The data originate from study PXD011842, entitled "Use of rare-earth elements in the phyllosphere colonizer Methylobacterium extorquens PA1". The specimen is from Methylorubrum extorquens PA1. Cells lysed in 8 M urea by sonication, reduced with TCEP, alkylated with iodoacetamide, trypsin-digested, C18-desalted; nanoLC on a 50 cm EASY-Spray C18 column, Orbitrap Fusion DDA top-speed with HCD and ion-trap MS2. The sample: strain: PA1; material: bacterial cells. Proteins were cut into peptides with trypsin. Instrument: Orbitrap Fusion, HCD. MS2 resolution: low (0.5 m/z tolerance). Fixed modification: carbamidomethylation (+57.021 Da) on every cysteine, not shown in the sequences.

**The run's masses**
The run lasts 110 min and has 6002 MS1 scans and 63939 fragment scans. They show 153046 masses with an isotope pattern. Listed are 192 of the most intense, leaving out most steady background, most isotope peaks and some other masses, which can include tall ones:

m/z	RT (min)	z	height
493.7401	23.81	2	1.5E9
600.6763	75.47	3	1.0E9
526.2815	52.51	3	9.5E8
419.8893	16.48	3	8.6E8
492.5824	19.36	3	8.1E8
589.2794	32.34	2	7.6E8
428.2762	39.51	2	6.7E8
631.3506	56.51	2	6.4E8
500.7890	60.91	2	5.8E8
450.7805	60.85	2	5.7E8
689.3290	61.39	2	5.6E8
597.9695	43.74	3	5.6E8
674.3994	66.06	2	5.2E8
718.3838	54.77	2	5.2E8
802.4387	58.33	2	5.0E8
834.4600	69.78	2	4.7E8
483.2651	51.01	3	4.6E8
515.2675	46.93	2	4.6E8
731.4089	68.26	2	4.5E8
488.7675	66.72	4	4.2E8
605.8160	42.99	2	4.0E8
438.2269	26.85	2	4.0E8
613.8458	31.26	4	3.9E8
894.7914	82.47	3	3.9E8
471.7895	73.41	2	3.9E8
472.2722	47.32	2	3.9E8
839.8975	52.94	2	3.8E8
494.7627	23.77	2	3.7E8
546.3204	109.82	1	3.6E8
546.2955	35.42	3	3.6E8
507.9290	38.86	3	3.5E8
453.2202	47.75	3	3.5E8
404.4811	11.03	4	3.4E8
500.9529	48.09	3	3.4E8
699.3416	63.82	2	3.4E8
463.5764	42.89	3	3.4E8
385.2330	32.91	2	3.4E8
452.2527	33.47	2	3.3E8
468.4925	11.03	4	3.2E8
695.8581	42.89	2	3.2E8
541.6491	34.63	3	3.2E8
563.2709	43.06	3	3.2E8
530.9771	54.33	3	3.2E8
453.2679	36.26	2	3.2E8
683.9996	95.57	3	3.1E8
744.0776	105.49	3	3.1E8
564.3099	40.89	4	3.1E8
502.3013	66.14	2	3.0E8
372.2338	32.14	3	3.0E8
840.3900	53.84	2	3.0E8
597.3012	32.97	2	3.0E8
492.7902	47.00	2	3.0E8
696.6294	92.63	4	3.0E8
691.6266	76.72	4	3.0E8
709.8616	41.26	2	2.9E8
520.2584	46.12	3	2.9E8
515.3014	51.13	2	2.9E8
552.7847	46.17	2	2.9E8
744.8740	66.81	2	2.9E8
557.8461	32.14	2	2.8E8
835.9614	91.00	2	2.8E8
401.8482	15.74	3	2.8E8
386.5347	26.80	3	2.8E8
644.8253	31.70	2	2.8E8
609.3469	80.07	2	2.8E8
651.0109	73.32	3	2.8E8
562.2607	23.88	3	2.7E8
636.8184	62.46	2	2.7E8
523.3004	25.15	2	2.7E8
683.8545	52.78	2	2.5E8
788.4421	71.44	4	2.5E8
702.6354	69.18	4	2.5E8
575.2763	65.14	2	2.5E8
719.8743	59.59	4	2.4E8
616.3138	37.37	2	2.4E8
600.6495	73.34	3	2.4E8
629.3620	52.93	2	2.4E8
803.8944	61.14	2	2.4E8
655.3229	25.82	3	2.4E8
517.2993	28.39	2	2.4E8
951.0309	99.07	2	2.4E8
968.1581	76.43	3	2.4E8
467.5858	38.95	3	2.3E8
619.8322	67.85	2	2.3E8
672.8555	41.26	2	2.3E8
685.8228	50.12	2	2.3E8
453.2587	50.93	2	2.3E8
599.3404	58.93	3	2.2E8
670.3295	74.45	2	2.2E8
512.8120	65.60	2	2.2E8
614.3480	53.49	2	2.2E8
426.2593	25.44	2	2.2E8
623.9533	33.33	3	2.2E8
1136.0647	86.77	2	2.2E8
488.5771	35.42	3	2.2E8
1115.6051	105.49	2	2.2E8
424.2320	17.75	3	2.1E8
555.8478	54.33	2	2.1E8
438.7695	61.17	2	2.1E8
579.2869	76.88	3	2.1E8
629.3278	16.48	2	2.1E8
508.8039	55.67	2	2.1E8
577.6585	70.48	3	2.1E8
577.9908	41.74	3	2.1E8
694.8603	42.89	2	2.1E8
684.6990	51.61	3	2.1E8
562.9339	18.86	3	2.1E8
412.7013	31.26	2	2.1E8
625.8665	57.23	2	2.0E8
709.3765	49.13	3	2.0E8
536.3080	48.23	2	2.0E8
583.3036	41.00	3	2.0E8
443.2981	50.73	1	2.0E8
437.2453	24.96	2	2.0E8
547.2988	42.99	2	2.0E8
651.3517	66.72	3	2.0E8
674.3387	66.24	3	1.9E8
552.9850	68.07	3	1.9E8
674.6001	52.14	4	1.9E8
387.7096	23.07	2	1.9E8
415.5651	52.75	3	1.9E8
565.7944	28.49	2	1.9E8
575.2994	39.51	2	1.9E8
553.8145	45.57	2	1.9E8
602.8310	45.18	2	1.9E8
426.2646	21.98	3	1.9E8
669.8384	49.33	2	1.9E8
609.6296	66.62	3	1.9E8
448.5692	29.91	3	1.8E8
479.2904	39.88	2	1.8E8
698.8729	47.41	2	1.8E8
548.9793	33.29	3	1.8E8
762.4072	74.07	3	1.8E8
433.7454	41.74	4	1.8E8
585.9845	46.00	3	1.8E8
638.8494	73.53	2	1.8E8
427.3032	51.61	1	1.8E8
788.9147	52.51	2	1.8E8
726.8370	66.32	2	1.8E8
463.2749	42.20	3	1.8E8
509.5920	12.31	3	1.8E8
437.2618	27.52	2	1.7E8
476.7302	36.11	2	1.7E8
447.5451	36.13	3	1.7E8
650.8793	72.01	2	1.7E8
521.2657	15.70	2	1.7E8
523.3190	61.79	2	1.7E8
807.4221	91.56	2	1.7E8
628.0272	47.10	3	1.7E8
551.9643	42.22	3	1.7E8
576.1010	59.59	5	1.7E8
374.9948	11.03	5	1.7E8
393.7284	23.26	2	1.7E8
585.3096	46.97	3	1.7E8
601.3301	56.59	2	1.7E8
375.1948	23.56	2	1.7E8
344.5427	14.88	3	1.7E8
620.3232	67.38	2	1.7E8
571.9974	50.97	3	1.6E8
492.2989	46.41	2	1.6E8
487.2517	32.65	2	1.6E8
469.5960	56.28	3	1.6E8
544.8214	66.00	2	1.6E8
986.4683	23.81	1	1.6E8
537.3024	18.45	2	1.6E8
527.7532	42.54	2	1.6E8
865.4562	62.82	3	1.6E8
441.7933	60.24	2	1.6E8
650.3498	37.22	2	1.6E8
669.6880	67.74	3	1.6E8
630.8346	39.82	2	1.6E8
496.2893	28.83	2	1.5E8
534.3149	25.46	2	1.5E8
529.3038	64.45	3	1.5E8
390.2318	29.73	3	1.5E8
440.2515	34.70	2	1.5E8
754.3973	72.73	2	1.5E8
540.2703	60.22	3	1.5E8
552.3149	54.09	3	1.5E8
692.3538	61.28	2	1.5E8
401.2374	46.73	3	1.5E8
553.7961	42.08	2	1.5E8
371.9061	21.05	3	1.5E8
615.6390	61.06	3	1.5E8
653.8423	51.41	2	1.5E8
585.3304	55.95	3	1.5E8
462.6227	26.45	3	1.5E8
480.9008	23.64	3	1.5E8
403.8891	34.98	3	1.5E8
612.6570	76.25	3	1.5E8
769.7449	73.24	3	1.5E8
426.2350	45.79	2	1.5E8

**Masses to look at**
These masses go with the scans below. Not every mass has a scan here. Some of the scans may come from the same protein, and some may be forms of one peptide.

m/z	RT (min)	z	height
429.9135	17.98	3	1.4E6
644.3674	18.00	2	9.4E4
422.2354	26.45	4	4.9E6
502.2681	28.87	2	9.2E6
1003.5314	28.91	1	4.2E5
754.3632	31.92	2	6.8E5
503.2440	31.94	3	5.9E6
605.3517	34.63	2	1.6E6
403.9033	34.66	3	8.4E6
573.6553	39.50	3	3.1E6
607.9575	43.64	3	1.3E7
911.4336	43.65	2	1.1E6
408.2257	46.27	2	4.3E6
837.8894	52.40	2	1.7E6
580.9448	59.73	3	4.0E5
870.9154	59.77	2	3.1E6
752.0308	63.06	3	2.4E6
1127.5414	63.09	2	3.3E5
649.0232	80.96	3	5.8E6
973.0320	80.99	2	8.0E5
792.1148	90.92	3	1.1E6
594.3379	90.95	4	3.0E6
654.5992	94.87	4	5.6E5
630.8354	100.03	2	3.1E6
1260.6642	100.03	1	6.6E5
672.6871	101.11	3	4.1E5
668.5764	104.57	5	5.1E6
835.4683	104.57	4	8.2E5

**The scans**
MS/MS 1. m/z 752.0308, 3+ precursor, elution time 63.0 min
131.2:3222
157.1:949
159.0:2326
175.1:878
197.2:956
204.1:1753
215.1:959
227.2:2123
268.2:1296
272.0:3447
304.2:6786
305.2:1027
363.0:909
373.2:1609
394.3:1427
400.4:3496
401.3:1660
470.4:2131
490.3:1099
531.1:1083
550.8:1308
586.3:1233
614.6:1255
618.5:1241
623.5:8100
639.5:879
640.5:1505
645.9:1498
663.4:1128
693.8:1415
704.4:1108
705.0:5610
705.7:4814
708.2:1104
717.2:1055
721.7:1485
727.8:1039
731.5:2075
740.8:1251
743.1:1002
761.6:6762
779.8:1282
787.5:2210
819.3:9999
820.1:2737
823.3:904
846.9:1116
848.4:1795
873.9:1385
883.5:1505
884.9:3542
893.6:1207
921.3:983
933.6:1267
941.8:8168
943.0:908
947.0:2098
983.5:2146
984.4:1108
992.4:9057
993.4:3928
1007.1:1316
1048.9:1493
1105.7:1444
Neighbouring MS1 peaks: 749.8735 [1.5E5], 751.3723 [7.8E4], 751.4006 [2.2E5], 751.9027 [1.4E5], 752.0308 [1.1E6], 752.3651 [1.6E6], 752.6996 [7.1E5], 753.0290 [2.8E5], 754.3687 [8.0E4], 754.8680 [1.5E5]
Candidates, best first:
1. SAITNMDIYGQTGDVRLDER, 99%
Source protein: Transcriptional regulator, GntR family (TK0001_4912, A0A2N9AVZ8, Methylorubrum extorquens)
Marked peaks: 819.3 = y14(2+), 992.4 = y17(2+), 941.8 = y16(2+), 623.5 = y11(2+), 304.2 = y2, 761.6 = y13(2+), 705.0 = y12(2+), 884.9 = y15(2+), 272.0 = b3, 131.2 = a2, 159.0 = b2, 787.5 = y6, 373.2 = b4, 1048.9 = y18(2+), 394.3 = y6(2+), 157.1 = y1-H2O, 639.5 = b12-H2O(2+), 175.1 = y1

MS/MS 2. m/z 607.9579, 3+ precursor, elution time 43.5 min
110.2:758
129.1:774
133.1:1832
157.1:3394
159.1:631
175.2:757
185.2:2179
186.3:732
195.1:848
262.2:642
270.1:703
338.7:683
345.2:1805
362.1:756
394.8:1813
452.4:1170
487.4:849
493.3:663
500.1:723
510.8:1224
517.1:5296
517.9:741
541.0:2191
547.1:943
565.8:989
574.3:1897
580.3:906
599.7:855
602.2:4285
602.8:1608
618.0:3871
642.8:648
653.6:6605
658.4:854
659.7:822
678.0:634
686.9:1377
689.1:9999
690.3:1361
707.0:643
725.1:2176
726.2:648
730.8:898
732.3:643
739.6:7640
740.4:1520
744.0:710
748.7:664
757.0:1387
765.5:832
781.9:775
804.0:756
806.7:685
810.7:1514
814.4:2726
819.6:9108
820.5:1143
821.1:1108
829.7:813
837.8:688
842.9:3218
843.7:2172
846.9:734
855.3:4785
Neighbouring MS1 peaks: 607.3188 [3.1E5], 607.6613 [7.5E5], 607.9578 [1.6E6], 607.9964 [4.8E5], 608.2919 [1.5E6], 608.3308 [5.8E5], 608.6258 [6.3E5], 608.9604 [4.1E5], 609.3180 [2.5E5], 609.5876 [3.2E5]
Candidates, best first:
1. LACTAASDEDLACLRR, 99%
Source protein: Transcriptional regulator, GntR family (TK0001_4912, A0A2N9AVZ8, Methylorubrum extorquens)
Marked peaks: 689.1 = y12(2+), 819.6 = y14(2+), 739.6 = y13(2+), 653.6 = y11(2+), 517.1 = y8(2+) or b5, 855.3 = y15(2+), 602.2 = precursor-H2O(3+), 618.0 = y10(2+), 157.1 = a2 or y1-H2O, 185.2 = b2, 574.3 = y9(2+) or b11(2+), 394.8 = y6(2+), 345.2 = b3, 452.4 = y7(2+), 175.2 = y1

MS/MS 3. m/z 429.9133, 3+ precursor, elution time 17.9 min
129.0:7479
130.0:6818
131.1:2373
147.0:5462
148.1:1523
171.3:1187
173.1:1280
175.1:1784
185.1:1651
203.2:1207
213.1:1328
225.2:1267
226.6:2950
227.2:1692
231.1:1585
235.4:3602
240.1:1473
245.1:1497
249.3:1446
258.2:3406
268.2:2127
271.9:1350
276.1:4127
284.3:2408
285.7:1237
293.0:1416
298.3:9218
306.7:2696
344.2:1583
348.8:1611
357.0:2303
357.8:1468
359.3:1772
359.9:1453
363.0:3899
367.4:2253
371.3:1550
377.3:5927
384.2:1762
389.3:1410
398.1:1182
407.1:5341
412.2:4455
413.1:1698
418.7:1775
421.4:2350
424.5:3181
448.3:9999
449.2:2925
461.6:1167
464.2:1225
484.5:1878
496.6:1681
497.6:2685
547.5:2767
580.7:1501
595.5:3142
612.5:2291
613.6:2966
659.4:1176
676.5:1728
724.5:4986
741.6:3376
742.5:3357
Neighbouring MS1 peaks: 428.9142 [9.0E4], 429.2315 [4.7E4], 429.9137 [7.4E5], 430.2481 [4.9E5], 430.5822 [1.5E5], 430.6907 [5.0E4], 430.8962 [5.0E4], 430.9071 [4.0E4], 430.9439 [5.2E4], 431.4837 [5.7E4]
Candidates, best first:
1. KRVLDEVATEK, 99%
Source protein: Putative metallo-beta-lactamase family protein (TK0001_3730, A0A2N9ASS6, Methylorubrum extorquens)
Marked peaks: 448.3 = y4, 377.3 = y3, 147.0 = y1, 276.1 = y2, 741.6 = b6, 449.2 = y4 iso1, 547.5 = y5, 497.6 = b4, 612.5 = b5, 359.3 = y3-H2O, 676.5 = y6, 371.3 = b6(2+), 580.7 = y10(2+), 249.3 = b4(2+)

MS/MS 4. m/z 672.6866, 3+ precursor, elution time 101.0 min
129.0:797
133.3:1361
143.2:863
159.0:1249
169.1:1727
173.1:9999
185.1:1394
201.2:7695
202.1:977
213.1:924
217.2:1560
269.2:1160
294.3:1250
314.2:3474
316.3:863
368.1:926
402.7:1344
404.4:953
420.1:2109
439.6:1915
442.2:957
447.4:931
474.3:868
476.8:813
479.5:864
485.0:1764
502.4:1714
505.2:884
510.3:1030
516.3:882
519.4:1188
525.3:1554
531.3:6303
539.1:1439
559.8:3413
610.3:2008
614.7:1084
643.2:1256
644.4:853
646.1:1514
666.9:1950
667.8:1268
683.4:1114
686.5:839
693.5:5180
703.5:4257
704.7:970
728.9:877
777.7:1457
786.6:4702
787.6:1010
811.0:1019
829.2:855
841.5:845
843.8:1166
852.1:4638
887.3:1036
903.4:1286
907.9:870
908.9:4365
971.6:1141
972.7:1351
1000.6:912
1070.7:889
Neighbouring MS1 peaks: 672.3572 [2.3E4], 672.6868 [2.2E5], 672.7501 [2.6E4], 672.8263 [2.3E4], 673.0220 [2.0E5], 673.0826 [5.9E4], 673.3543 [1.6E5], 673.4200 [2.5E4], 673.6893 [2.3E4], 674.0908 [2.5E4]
Candidates, best first:
1. SLLMWTDVVHMPAIQFK, 99%
Source protein: Putative metallo-beta-lactamase family protein (TK0001_3730, A0A2N9ASS6, Methylorubrum extorquens)
Marked peaks: 173.1 = a2, 201.2 = b2, 693.5 = y12(2+), 786.6 = y13(2+), 852.1 = y14(2+), 908.9 = y15(2+), 703.5 = y6, 314.2 = b3, 666.9 = precursor-H2O(3+), 643.2 = y11(2+), 294.3 = y2, 159.0 = immonium W, 971.6 = y8, 704.7 = y6 iso1, 1070.7 = y9, 686.5 = y6-NH3, 129.0 = y1-H2O

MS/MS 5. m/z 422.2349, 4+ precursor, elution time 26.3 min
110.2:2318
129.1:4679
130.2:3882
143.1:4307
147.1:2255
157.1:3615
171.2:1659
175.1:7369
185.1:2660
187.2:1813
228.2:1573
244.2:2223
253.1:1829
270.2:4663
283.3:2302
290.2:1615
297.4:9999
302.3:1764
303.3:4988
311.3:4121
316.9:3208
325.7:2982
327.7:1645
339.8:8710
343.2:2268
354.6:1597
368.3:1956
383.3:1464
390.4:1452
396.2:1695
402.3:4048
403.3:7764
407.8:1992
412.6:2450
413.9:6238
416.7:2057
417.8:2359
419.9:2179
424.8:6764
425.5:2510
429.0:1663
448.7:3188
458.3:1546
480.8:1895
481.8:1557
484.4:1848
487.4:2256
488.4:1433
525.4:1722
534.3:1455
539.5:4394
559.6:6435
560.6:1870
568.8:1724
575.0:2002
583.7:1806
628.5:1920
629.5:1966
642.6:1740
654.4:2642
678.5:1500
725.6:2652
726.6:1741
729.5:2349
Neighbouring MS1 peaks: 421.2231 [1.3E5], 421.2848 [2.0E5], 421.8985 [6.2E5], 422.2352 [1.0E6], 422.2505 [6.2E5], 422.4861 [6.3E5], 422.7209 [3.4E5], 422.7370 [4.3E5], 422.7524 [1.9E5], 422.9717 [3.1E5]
Candidates, best first:
1. LVRDHGLGLADHVQR, 99%
Source protein: Transcriptional regulator, GntR family (TK0001_4912, A0A2N9AVZ8, Methylorubrum extorquens)
Marked peaks: 339.8 = b6(2+), 175.1 = y1, 424.8 = b8(2+), 303.3 = y2, 270.2 = y4(2+), 539.5 = y4, 311.3 = b5(2+), 402.3 = y3, 157.1 = y1-H2O, 448.7 = y8(2+), 725.6 = y6, 654.4 = y5, 110.2 = immonium H, 419.9 = y7(2+), 484.4 = b4, 678.5 = b6

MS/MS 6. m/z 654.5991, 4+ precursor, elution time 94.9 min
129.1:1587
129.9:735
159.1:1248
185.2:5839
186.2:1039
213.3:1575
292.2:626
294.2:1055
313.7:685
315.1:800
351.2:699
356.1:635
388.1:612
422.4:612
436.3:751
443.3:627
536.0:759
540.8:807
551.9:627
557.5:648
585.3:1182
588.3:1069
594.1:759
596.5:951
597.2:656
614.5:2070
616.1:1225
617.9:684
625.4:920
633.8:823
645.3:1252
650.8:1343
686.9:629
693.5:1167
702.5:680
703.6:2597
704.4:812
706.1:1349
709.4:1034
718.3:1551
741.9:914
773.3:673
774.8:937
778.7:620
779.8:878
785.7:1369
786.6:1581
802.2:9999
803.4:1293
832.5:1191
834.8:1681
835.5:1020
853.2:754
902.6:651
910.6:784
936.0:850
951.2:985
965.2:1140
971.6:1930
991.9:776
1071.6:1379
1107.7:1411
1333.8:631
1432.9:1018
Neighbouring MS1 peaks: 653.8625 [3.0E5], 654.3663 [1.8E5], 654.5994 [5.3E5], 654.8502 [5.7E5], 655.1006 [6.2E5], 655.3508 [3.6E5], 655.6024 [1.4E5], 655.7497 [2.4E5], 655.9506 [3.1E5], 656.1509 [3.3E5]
Against scan 4, this peptide measures about 599.33 Da heavier. Shared peaks include scan 4's y2, y6, y8, y12(2+) and y13(2+).
Candidates, best first:
1. IVSGDKSLLMWTDVVHMPAIQFK, 99%
Source protein: Putative metallo-beta-lactamase family protein (TK0001_3730, A0A2N9ASS6, Methylorubrum extorquens)
Marked peaks: 802.2 = y21(3+), 185.2 = a2, 703.6 = y6, 971.6 = y8, 786.6 = y13(2+), 213.3 = b2, 159.1 = immonium W, 616.1 = b11(2+), 693.5 = y12(2+), 965.2 = y16(2+), 294.2 = y2, 774.8 = b21(3+), 536.0 = y9(2+), 422.4 = y3

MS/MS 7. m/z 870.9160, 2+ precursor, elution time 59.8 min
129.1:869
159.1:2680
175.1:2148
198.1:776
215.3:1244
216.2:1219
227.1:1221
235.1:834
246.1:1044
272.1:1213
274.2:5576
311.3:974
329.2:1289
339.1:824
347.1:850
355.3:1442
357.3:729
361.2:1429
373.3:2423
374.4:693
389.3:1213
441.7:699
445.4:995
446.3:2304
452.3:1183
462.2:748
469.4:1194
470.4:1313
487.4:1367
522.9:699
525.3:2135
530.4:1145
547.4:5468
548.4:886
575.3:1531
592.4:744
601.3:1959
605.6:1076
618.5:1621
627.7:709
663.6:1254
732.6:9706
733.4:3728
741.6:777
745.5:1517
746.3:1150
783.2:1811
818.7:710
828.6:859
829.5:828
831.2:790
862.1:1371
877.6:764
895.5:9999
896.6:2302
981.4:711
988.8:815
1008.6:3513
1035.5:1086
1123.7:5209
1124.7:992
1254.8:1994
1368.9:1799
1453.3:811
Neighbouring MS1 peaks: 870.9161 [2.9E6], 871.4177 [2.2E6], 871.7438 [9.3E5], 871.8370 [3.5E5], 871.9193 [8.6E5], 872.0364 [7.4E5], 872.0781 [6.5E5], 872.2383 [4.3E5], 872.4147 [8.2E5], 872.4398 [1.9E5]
Relative to scan 1, this peptide measures about 513.25 Da lighter. The peaks in common include scan 1's b2, b3, b4 and y1. Shifted by that mass: scan 1's y6 to 274.2 (y2 here).
Candidates, best first:
1. SAITNMDIYGQTGDVR, 99%
Source protein: Transcriptional regulator, GntR family (TK0001_4912, A0A2N9AVZ8, Methylorubrum extorquens)
Marked peaks: 895.5 = y8, 732.6 = y7, 274.2 = y2, 547.4 = y5, 1123.7 = y10, 1008.6 = y9, 159.1 = b2, 373.3 = b4, 446.3 = y4, 896.6 = y8 iso1, 175.1 = y1, 1254.8 = y11, 601.3 = b6-NH3, 1368.9 = y12, 618.5 = b6, 355.3 = b4-H2O, 862.1 = precursor-H2O(2+), 487.4 = b5, 470.4 = b5-NH3, 389.3 = y3, 272.1 = b3, 469.4 = b5-H2O, 530.4 = y5-NH3, 1124.7 = y10 iso1, 548.4 = y5 iso1, 828.6 = b8-H2O, 877.6 = y8-H2O, 374.4 = b4 iso1

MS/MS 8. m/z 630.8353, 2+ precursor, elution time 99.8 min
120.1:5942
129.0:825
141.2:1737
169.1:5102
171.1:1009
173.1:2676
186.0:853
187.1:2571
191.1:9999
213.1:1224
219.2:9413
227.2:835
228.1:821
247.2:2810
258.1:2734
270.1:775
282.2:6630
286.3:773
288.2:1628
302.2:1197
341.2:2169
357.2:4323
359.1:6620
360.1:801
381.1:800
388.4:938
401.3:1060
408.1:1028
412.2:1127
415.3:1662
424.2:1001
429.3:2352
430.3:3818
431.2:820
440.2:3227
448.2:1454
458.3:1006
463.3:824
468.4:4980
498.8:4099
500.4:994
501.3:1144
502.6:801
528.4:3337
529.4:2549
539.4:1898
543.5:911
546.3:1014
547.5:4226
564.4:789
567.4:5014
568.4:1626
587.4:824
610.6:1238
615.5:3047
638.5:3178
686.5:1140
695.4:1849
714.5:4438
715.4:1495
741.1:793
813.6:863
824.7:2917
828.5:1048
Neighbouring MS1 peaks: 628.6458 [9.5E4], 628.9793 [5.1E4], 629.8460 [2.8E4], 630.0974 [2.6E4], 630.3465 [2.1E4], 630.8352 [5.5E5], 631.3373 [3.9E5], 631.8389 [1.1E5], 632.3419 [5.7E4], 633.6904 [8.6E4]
Candidates, best first:
1. FVPALWVAGETA, 99%
Source protein: Putative metallo-beta-lactamase family protein (TK0001_3730, A0A2N9ASS6, Methylorubrum extorquens)
Marked peaks: 191.1 = y2, 219.2 = a2, 714.5 = b6, 547.5 = y6, 528.4 = b5, 247.2 = b2, 415.3 = b4, 715.4 = b6 iso1, 448.2 = y5, 302.2 = y3-H2O, 828.5 = y8-H2O, 500.4 = a5, 813.6 = b7

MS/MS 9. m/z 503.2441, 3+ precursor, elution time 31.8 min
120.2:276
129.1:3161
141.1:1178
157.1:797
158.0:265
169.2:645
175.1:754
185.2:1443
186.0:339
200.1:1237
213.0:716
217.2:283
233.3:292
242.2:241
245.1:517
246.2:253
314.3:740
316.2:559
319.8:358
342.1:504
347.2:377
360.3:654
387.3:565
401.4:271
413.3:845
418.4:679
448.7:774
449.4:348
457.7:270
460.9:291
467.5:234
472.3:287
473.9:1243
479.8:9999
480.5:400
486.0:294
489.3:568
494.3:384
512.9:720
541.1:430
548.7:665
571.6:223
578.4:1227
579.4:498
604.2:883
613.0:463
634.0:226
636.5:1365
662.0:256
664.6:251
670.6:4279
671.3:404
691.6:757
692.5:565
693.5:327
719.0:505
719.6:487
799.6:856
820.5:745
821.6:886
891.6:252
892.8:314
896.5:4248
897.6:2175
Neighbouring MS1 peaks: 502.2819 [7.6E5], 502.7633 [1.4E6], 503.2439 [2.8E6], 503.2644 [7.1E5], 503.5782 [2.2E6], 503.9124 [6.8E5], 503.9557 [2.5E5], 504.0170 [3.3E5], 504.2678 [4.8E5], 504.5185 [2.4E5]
Candidates, best first:
1. APDEAKPYFENAR, 99%
Source protein: Putative metallo-beta-lactamase family protein (TK0001_3730, A0A2N9ASS6, Methylorubrum extorquens)
Marked peaks: 479.8 = y12(3+), 670.6 = y11(2+), 896.5 = y7, 897.6 = y7 iso1, 636.5 = y5, 141.1 = a2, 604.2 = y10-H2O(2+), 799.6 = y6, 413.3 = b4, 175.1 = y1, 512.9 = y8(2+), 360.3 = y3, 169.2 = b2, 489.3 = y4, 719.0 = y12(2+), 613.0 = y10(2+), 472.3 = y4-NH3, 120.2 = immonium F

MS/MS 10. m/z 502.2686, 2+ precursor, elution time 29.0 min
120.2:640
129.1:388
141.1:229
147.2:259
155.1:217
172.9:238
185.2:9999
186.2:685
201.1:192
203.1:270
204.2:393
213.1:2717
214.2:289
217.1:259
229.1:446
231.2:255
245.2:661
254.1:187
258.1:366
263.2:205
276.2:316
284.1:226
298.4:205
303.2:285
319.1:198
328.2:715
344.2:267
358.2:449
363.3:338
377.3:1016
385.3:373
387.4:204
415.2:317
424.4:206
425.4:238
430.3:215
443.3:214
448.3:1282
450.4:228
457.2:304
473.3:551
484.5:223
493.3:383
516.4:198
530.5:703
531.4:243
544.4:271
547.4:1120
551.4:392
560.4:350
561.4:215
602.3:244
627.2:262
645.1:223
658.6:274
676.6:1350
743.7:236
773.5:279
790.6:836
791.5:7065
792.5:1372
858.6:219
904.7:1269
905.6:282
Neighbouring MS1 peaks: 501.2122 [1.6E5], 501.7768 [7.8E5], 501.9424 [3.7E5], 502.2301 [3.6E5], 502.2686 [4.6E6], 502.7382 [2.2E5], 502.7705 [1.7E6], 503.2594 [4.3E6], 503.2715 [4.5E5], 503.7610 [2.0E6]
Against scan 3, this peptide measures about 284.20 Da lighter. Recurring here: scan 3's y1, y2, y3, y4, y5 and y6. Moved by the same mass: scan 3's b4 to 213.1 (b2 here), b5 to 328.2 (b3 here).
Candidates, best first:
1. VLDEVATEK, 99%
Source protein: Putative metallo-beta-lactamase family protein (TK0001_3730, A0A2N9ASS6, Methylorubrum extorquens)
Marked peaks: 185.2 = a2, 791.5 = y7, 213.1 = b2, 792.5 = y7 iso1, 676.6 = y6, 448.3 = y4, 904.7 = y8, 547.4 = y5, 377.3 = y3, 328.2 = b3, 276.2 = y2, 905.6 = y8 iso1, 773.5 = y7-H2O, 147.2 = y1, 430.3 = y4-H2O

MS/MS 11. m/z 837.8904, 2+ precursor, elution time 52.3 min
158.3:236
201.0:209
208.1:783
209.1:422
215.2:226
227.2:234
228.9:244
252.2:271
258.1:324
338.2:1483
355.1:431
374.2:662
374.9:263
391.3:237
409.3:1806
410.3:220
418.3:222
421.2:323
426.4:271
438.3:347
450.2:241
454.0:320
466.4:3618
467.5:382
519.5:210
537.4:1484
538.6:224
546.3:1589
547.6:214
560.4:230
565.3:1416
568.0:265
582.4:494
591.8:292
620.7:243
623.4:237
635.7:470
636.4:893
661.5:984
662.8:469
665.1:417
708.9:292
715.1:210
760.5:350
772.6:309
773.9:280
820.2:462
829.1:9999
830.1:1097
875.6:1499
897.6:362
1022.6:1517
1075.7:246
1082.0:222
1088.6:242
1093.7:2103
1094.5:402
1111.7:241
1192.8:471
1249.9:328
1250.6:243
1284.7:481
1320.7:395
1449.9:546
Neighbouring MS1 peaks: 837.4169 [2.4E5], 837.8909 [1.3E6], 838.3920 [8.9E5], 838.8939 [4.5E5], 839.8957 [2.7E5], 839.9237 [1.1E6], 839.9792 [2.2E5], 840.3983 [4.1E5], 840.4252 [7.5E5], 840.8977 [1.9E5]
Candidates, best first:
1. QPEAGVAFDVDGDQAR, 99%
Source protein: Putative metallo-beta-lactamase family protein (TK0001_3730, A0A2N9ASS6, Methylorubrum extorquens)
Marked peaks: 829.1 = precursor-H2O(2+), 466.4 = b5-NH3, 1093.7 = y10, 409.3 = b4-NH3, 546.3 = y5, 1022.6 = y9, 875.6 = y8, 338.2 = b3-NH3, 565.3 = b6-NH3, 661.5 = y6, 636.4 = b7-NH3, 208.1 = b2-H2O, 374.2 = y3, 1449.9 = y14, 582.4 = b6, 1284.7 = b13-NH3, 1192.8 = y11, 635.7 = b7-H2O, 1320.7 = y13, 467.5 = b5-NH3 iso1, 897.6 = b9-H2O, 760.5 = y7, 438.3 = y8(2+), 1249.9 = y12, 772.6 = a8, 426.4 = b4, 1075.7 = y10-H2O, 1111.7 = b11-H2O, 158.3 = y1-NH3, 410.3 = b4-NH3 iso1, 547.6 = y10(2+)

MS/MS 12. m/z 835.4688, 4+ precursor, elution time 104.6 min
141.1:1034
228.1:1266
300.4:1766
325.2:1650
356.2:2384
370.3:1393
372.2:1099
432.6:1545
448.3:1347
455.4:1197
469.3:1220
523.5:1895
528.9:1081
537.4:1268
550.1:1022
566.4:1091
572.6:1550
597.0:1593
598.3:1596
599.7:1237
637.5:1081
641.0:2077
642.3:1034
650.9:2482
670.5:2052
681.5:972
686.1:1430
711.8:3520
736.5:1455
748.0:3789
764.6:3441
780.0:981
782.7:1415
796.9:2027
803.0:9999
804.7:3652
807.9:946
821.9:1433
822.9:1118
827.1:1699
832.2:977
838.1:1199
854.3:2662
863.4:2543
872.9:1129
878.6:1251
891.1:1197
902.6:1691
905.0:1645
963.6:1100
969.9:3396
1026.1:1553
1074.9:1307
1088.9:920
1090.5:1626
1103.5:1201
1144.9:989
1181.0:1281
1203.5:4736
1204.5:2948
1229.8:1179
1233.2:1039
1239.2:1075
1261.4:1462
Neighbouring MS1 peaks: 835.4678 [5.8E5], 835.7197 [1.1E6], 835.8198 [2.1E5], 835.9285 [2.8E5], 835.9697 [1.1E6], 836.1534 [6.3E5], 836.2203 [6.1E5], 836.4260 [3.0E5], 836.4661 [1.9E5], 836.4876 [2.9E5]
Candidates, best first:
1. VPAALALAGVAPEEIETVLLTHLHPDHAGGLVK, 90%
Source protein: Putative metallo-beta-lactamase family protein (TK0001_3730, A0A2N9ASS6, Methylorubrum extorquens)
Marked peaks: 1203.5 = y22(2+), 748.0 = y14(2+), 804.7 = y15(2+), 764.6 = b9, 854.3 = y16(2+), 523.5 = b6, 1090.5 = y20(2+), 572.6 = y11(2+), 455.4 = y5-H2O, 963.6 = y28(3+), 681.5 = y7

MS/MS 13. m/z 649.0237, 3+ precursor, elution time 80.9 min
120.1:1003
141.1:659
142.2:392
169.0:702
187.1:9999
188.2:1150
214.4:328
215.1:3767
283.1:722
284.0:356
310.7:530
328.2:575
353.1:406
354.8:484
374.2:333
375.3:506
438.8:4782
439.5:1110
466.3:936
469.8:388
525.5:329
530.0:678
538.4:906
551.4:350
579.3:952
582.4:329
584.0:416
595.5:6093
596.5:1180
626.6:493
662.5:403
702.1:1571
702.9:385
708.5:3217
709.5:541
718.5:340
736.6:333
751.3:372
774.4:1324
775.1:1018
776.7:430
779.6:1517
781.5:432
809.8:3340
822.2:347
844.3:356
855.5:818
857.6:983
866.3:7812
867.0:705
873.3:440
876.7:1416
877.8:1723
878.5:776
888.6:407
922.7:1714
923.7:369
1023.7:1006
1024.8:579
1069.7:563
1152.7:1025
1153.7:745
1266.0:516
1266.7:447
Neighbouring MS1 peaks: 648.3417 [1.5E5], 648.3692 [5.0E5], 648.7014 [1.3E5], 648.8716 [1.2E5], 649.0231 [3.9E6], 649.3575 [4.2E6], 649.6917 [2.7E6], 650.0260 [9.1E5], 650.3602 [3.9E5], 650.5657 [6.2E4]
Candidates, best first:
1. TLIAGSHLEFPALGYVTR, 99%
Source protein: Putative metallo-beta-lactamase family protein (TK0001_3730, A0A2N9ASS6, Methylorubrum extorquens)
Marked peaks: 187.1 = a2, 866.3 = y16(2+), 595.5 = y5, 438.8 = y8(2+), 215.1 = b2, 809.8 = y15(2+), 708.5 = y6, 922.7 = b9 or y17(2+), 702.1 = y12(2+), 779.6 = y7, 876.7 = y8, 596.5 = y5 iso1, 1152.7 = y10, 1023.7 = y9, 120.1 = immonium F, 538.4 = y4, 1153.7 = y10 iso1, 1024.8 = y9 iso1, 328.2 = b3, 1069.7 = b10, 709.5 = y6 iso1, 375.3 = y3, 354.8 = y6(2+), 584.0 = b11(2+), 662.5 = b7-H2O, 736.6 = y13-H2O(2+), 525.5 = b6-H2O

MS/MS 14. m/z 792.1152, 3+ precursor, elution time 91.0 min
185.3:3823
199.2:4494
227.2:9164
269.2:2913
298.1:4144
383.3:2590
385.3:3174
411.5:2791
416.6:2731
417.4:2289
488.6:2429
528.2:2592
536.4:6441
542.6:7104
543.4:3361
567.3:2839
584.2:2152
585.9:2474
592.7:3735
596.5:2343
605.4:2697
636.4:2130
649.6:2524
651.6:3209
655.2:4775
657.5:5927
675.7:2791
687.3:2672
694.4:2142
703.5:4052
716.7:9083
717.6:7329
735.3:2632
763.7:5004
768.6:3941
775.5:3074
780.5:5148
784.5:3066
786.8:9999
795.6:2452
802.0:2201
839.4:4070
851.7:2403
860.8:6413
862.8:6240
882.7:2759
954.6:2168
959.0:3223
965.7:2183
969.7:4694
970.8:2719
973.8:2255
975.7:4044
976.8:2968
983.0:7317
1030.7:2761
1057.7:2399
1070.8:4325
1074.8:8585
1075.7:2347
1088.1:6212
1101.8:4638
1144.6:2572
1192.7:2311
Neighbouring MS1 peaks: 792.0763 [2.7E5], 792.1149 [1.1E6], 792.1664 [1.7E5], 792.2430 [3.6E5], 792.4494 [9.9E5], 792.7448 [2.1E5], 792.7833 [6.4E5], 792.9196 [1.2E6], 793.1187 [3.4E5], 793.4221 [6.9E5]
Candidates, best first:
1. IIALGHSAVITDLTSNLLMHVR, 99%
Source protein: Transcriptional regulator, GntR family (TK0001_4912, A0A2N9AVZ8, Methylorubrum extorquens)
Marked peaks: 227.2 = b2, 1074.8 = y20(2+), 983.0 = y18(2+) or b19(2+), 542.6 = y4, 860.8 = b17(2+), 862.8 = b9, 763.7 = b8, 969.7 = y8, 1070.8 = y9, 703.5 = b14(2+), 975.7 = b10, 768.6 = y6, 543.4 = y4 iso1, 976.8 = b10 iso1, 411.5 = y3 or b4, 882.7 = y7, 970.8 = y8 iso1, 605.4 = b6, 488.6 = b10(2+), 851.7 = b17-H2O(2+), 596.5 = b12(2+), 973.8 = b19-H2O(2+) or y18-H2O(2+)

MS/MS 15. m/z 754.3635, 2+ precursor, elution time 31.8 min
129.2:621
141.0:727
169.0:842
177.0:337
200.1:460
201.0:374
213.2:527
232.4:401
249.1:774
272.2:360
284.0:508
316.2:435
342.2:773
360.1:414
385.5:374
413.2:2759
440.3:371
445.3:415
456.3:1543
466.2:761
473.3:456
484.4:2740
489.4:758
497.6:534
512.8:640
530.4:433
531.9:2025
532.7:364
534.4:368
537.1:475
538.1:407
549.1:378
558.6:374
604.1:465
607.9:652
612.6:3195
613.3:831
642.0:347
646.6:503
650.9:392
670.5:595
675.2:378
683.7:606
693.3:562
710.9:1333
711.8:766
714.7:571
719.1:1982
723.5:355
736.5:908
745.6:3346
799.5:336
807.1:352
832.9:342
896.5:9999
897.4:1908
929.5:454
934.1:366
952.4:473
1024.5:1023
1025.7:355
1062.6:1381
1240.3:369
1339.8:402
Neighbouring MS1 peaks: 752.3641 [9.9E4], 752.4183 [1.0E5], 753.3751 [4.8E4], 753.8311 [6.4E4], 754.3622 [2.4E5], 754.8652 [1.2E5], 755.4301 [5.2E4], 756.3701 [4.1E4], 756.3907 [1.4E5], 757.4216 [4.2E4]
The same neutral mass as scan 9, at another charge and at about the same time. The peaks in common include scan 9's b2, b4, y3, y4, y6, y7, y11(2+) and y12(2+).
Candidates, best first:
1. APDEAKPYFENAR, 99%
Source protein: Putative metallo-beta-lactamase family protein (TK0001_3730, A0A2N9ASS6, Methylorubrum extorquens)
Marked peaks: 896.5 = y7, 745.6 = precursor-H2O(2+), 612.6 = b6 or y10(2+), 413.2 = b4, 484.4 = b5, 719.1 = y12(2+), 897.4 = y7 iso1, 456.3 = a5, 1024.5 = y8, 169.0 = b2, 466.2 = b5-H2O, 489.4 = y4, 670.5 = y11(2+), 360.1 = y3, 1339.8 = y11, 799.5 = y6

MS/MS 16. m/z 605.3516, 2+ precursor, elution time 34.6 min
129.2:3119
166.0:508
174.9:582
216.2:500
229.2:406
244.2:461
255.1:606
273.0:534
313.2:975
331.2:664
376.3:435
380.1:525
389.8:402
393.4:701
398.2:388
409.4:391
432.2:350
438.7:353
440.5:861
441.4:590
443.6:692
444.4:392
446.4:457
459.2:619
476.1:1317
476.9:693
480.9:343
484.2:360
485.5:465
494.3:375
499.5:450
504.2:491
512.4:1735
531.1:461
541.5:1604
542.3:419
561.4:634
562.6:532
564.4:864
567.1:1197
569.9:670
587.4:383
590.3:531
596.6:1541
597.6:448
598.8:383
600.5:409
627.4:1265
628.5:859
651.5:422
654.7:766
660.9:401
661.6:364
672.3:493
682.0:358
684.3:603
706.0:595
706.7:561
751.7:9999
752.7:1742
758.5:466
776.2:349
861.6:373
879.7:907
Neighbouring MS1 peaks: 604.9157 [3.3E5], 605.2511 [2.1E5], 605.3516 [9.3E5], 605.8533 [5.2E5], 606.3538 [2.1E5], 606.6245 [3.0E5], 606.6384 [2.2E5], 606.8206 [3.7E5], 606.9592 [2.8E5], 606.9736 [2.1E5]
Candidates, best first:
1. ADGSKPLPGVLR, 99%
Source protein: Putative metallo-beta-lactamase family protein (TK0001_3730, A0A2N9ASS6, Methylorubrum extorquens)
Marked peaks: 751.7 = y7, 752.7 = y7 iso1, 512.4 = y10(2+), 541.5 = y5, 596.6 = precursor-H2O(2+), 313.2 = b4-H2O, 879.7 = y8, 440.5 = y8(2+), 654.7 = y6, 331.2 = b4, 459.2 = b5, 216.2 = a3, 244.2 = b3, 651.5 = b7-H2O, 542.3 = y5 iso1

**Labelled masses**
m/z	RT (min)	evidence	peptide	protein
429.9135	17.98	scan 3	KRVLDEVATEK	Putative metallo-beta-lactamase family protein (A0A2N9ASS6)
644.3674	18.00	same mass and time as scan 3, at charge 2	KRVLDEVATEK	Putative metallo-beta-lactamase family protein (A0A2N9ASS6)
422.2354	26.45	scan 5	LVRDHGLGLADHVQR	Transcriptional regulator, GntR family (A0A2N9AVZ8)
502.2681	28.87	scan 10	VLDEVATEK	Putative metallo-beta-lactamase family protein (A0A2N9ASS6)
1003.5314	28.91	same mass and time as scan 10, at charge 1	VLDEVATEK	Putative metallo-beta-lactamase family protein (A0A2N9ASS6)
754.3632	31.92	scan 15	APDEAKPYFENAR	Putative metallo-beta-lactamase family protein (A0A2N9ASS6)
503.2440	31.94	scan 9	APDEAKPYFENAR	Putative metallo-beta-lactamase family protein (A0A2N9ASS6)
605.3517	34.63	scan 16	ADGSKPLPGVLR	Putative metallo-beta-lactamase family protein (A0A2N9ASS6)
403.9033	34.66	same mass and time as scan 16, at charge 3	ADGSKPLPGVLR	Putative metallo-beta-lactamase family protein (A0A2N9ASS6)
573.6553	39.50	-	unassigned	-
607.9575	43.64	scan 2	LACTAASDEDLACLRR	Transcriptional regulator, GntR family (A0A2N9AVZ8)
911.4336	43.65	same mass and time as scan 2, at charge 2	LACTAASDEDLACLRR	Transcriptional regulator, GntR family (A0A2N9AVZ8)
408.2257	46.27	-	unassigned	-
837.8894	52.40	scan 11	QPEAGVAFDVDGDQAR	Putative metallo-beta-lactamase family protein (A0A2N9ASS6)
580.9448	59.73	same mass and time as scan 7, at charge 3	SAITNMDIYGQTGDVR	Transcriptional regulator, GntR family (A0A2N9AVZ8)
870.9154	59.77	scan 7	SAITNMDIYGQTGDVR	Transcriptional regulator, GntR family (A0A2N9AVZ8)
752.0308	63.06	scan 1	SAITNMDIYGQTGDVRLDER	Transcriptional regulator, GntR family (A0A2N9AVZ8)
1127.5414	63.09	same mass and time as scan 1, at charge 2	SAITNMDIYGQTGDVRLDER	Transcriptional regulator, GntR family (A0A2N9AVZ8)
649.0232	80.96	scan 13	TLIAGSHLEFPALGYVTR	Putative metallo-beta-lactamase family protein (A0A2N9ASS6)
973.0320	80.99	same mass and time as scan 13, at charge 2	TLIAGSHLEFPALGYVTR	Putative metallo-beta-lactamase family protein (A0A2N9ASS6)
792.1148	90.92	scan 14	IIALGHSAVITDLTSNLLMHVR	Transcriptional regulator, GntR family (A0A2N9AVZ8)
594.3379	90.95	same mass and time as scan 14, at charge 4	IIALGHSAVITDLTSNLLMHVR	Transcriptional regulator, GntR family (A0A2N9AVZ8)
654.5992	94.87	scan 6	IVSGDKSLLMWTDVVHMPAIQFK	Putative metallo-beta-lactamase family protein (A0A2N9ASS6)
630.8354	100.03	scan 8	FVPALWVAGETA	Putative metallo-beta-lactamase family protein (A0A2N9ASS6)
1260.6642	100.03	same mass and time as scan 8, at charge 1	FVPALWVAGETA	Putative metallo-beta-lactamase family protein (A0A2N9ASS6)
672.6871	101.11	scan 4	SLLMWTDVVHMPAIQFK	Putative metallo-beta-lactamase family protein (A0A2N9ASS6)
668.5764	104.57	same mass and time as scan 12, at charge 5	VPAALALAGVAPEEIETVLLTHLHPDHAGGLVK	Putative metallo-beta-lactamase family protein (A0A2N9ASS6)
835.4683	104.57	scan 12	VPAALALAGVAPEEIETVLLTHLHPDHAGGLVK	Putative metallo-beta-lactamase family protein (A0A2N9ASS6)

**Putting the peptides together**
- Scans 1, 2, 5, 7 and 14: 5 peptides of Transcriptional regulator, GntR family (TK0001_4912, A0A2N9AVZ8, Methylorubrum extorquens). These scans cover residues 48-67, 128-143, 171-192 and 230-244 of its 250 residues.
- Scans 3, 4, 6, 8, 9, 10, 11, 12, 13, 15 and 16: 10 peptides of Putative metallo-beta-lactamase family protein (TK0001_3730, A0A2N9ASS6, Methylorubrum extorquens). These scans cover residues 2-13, 91-123, 154-166, 205-243, 247-275 and 282-293 of its 293 residues.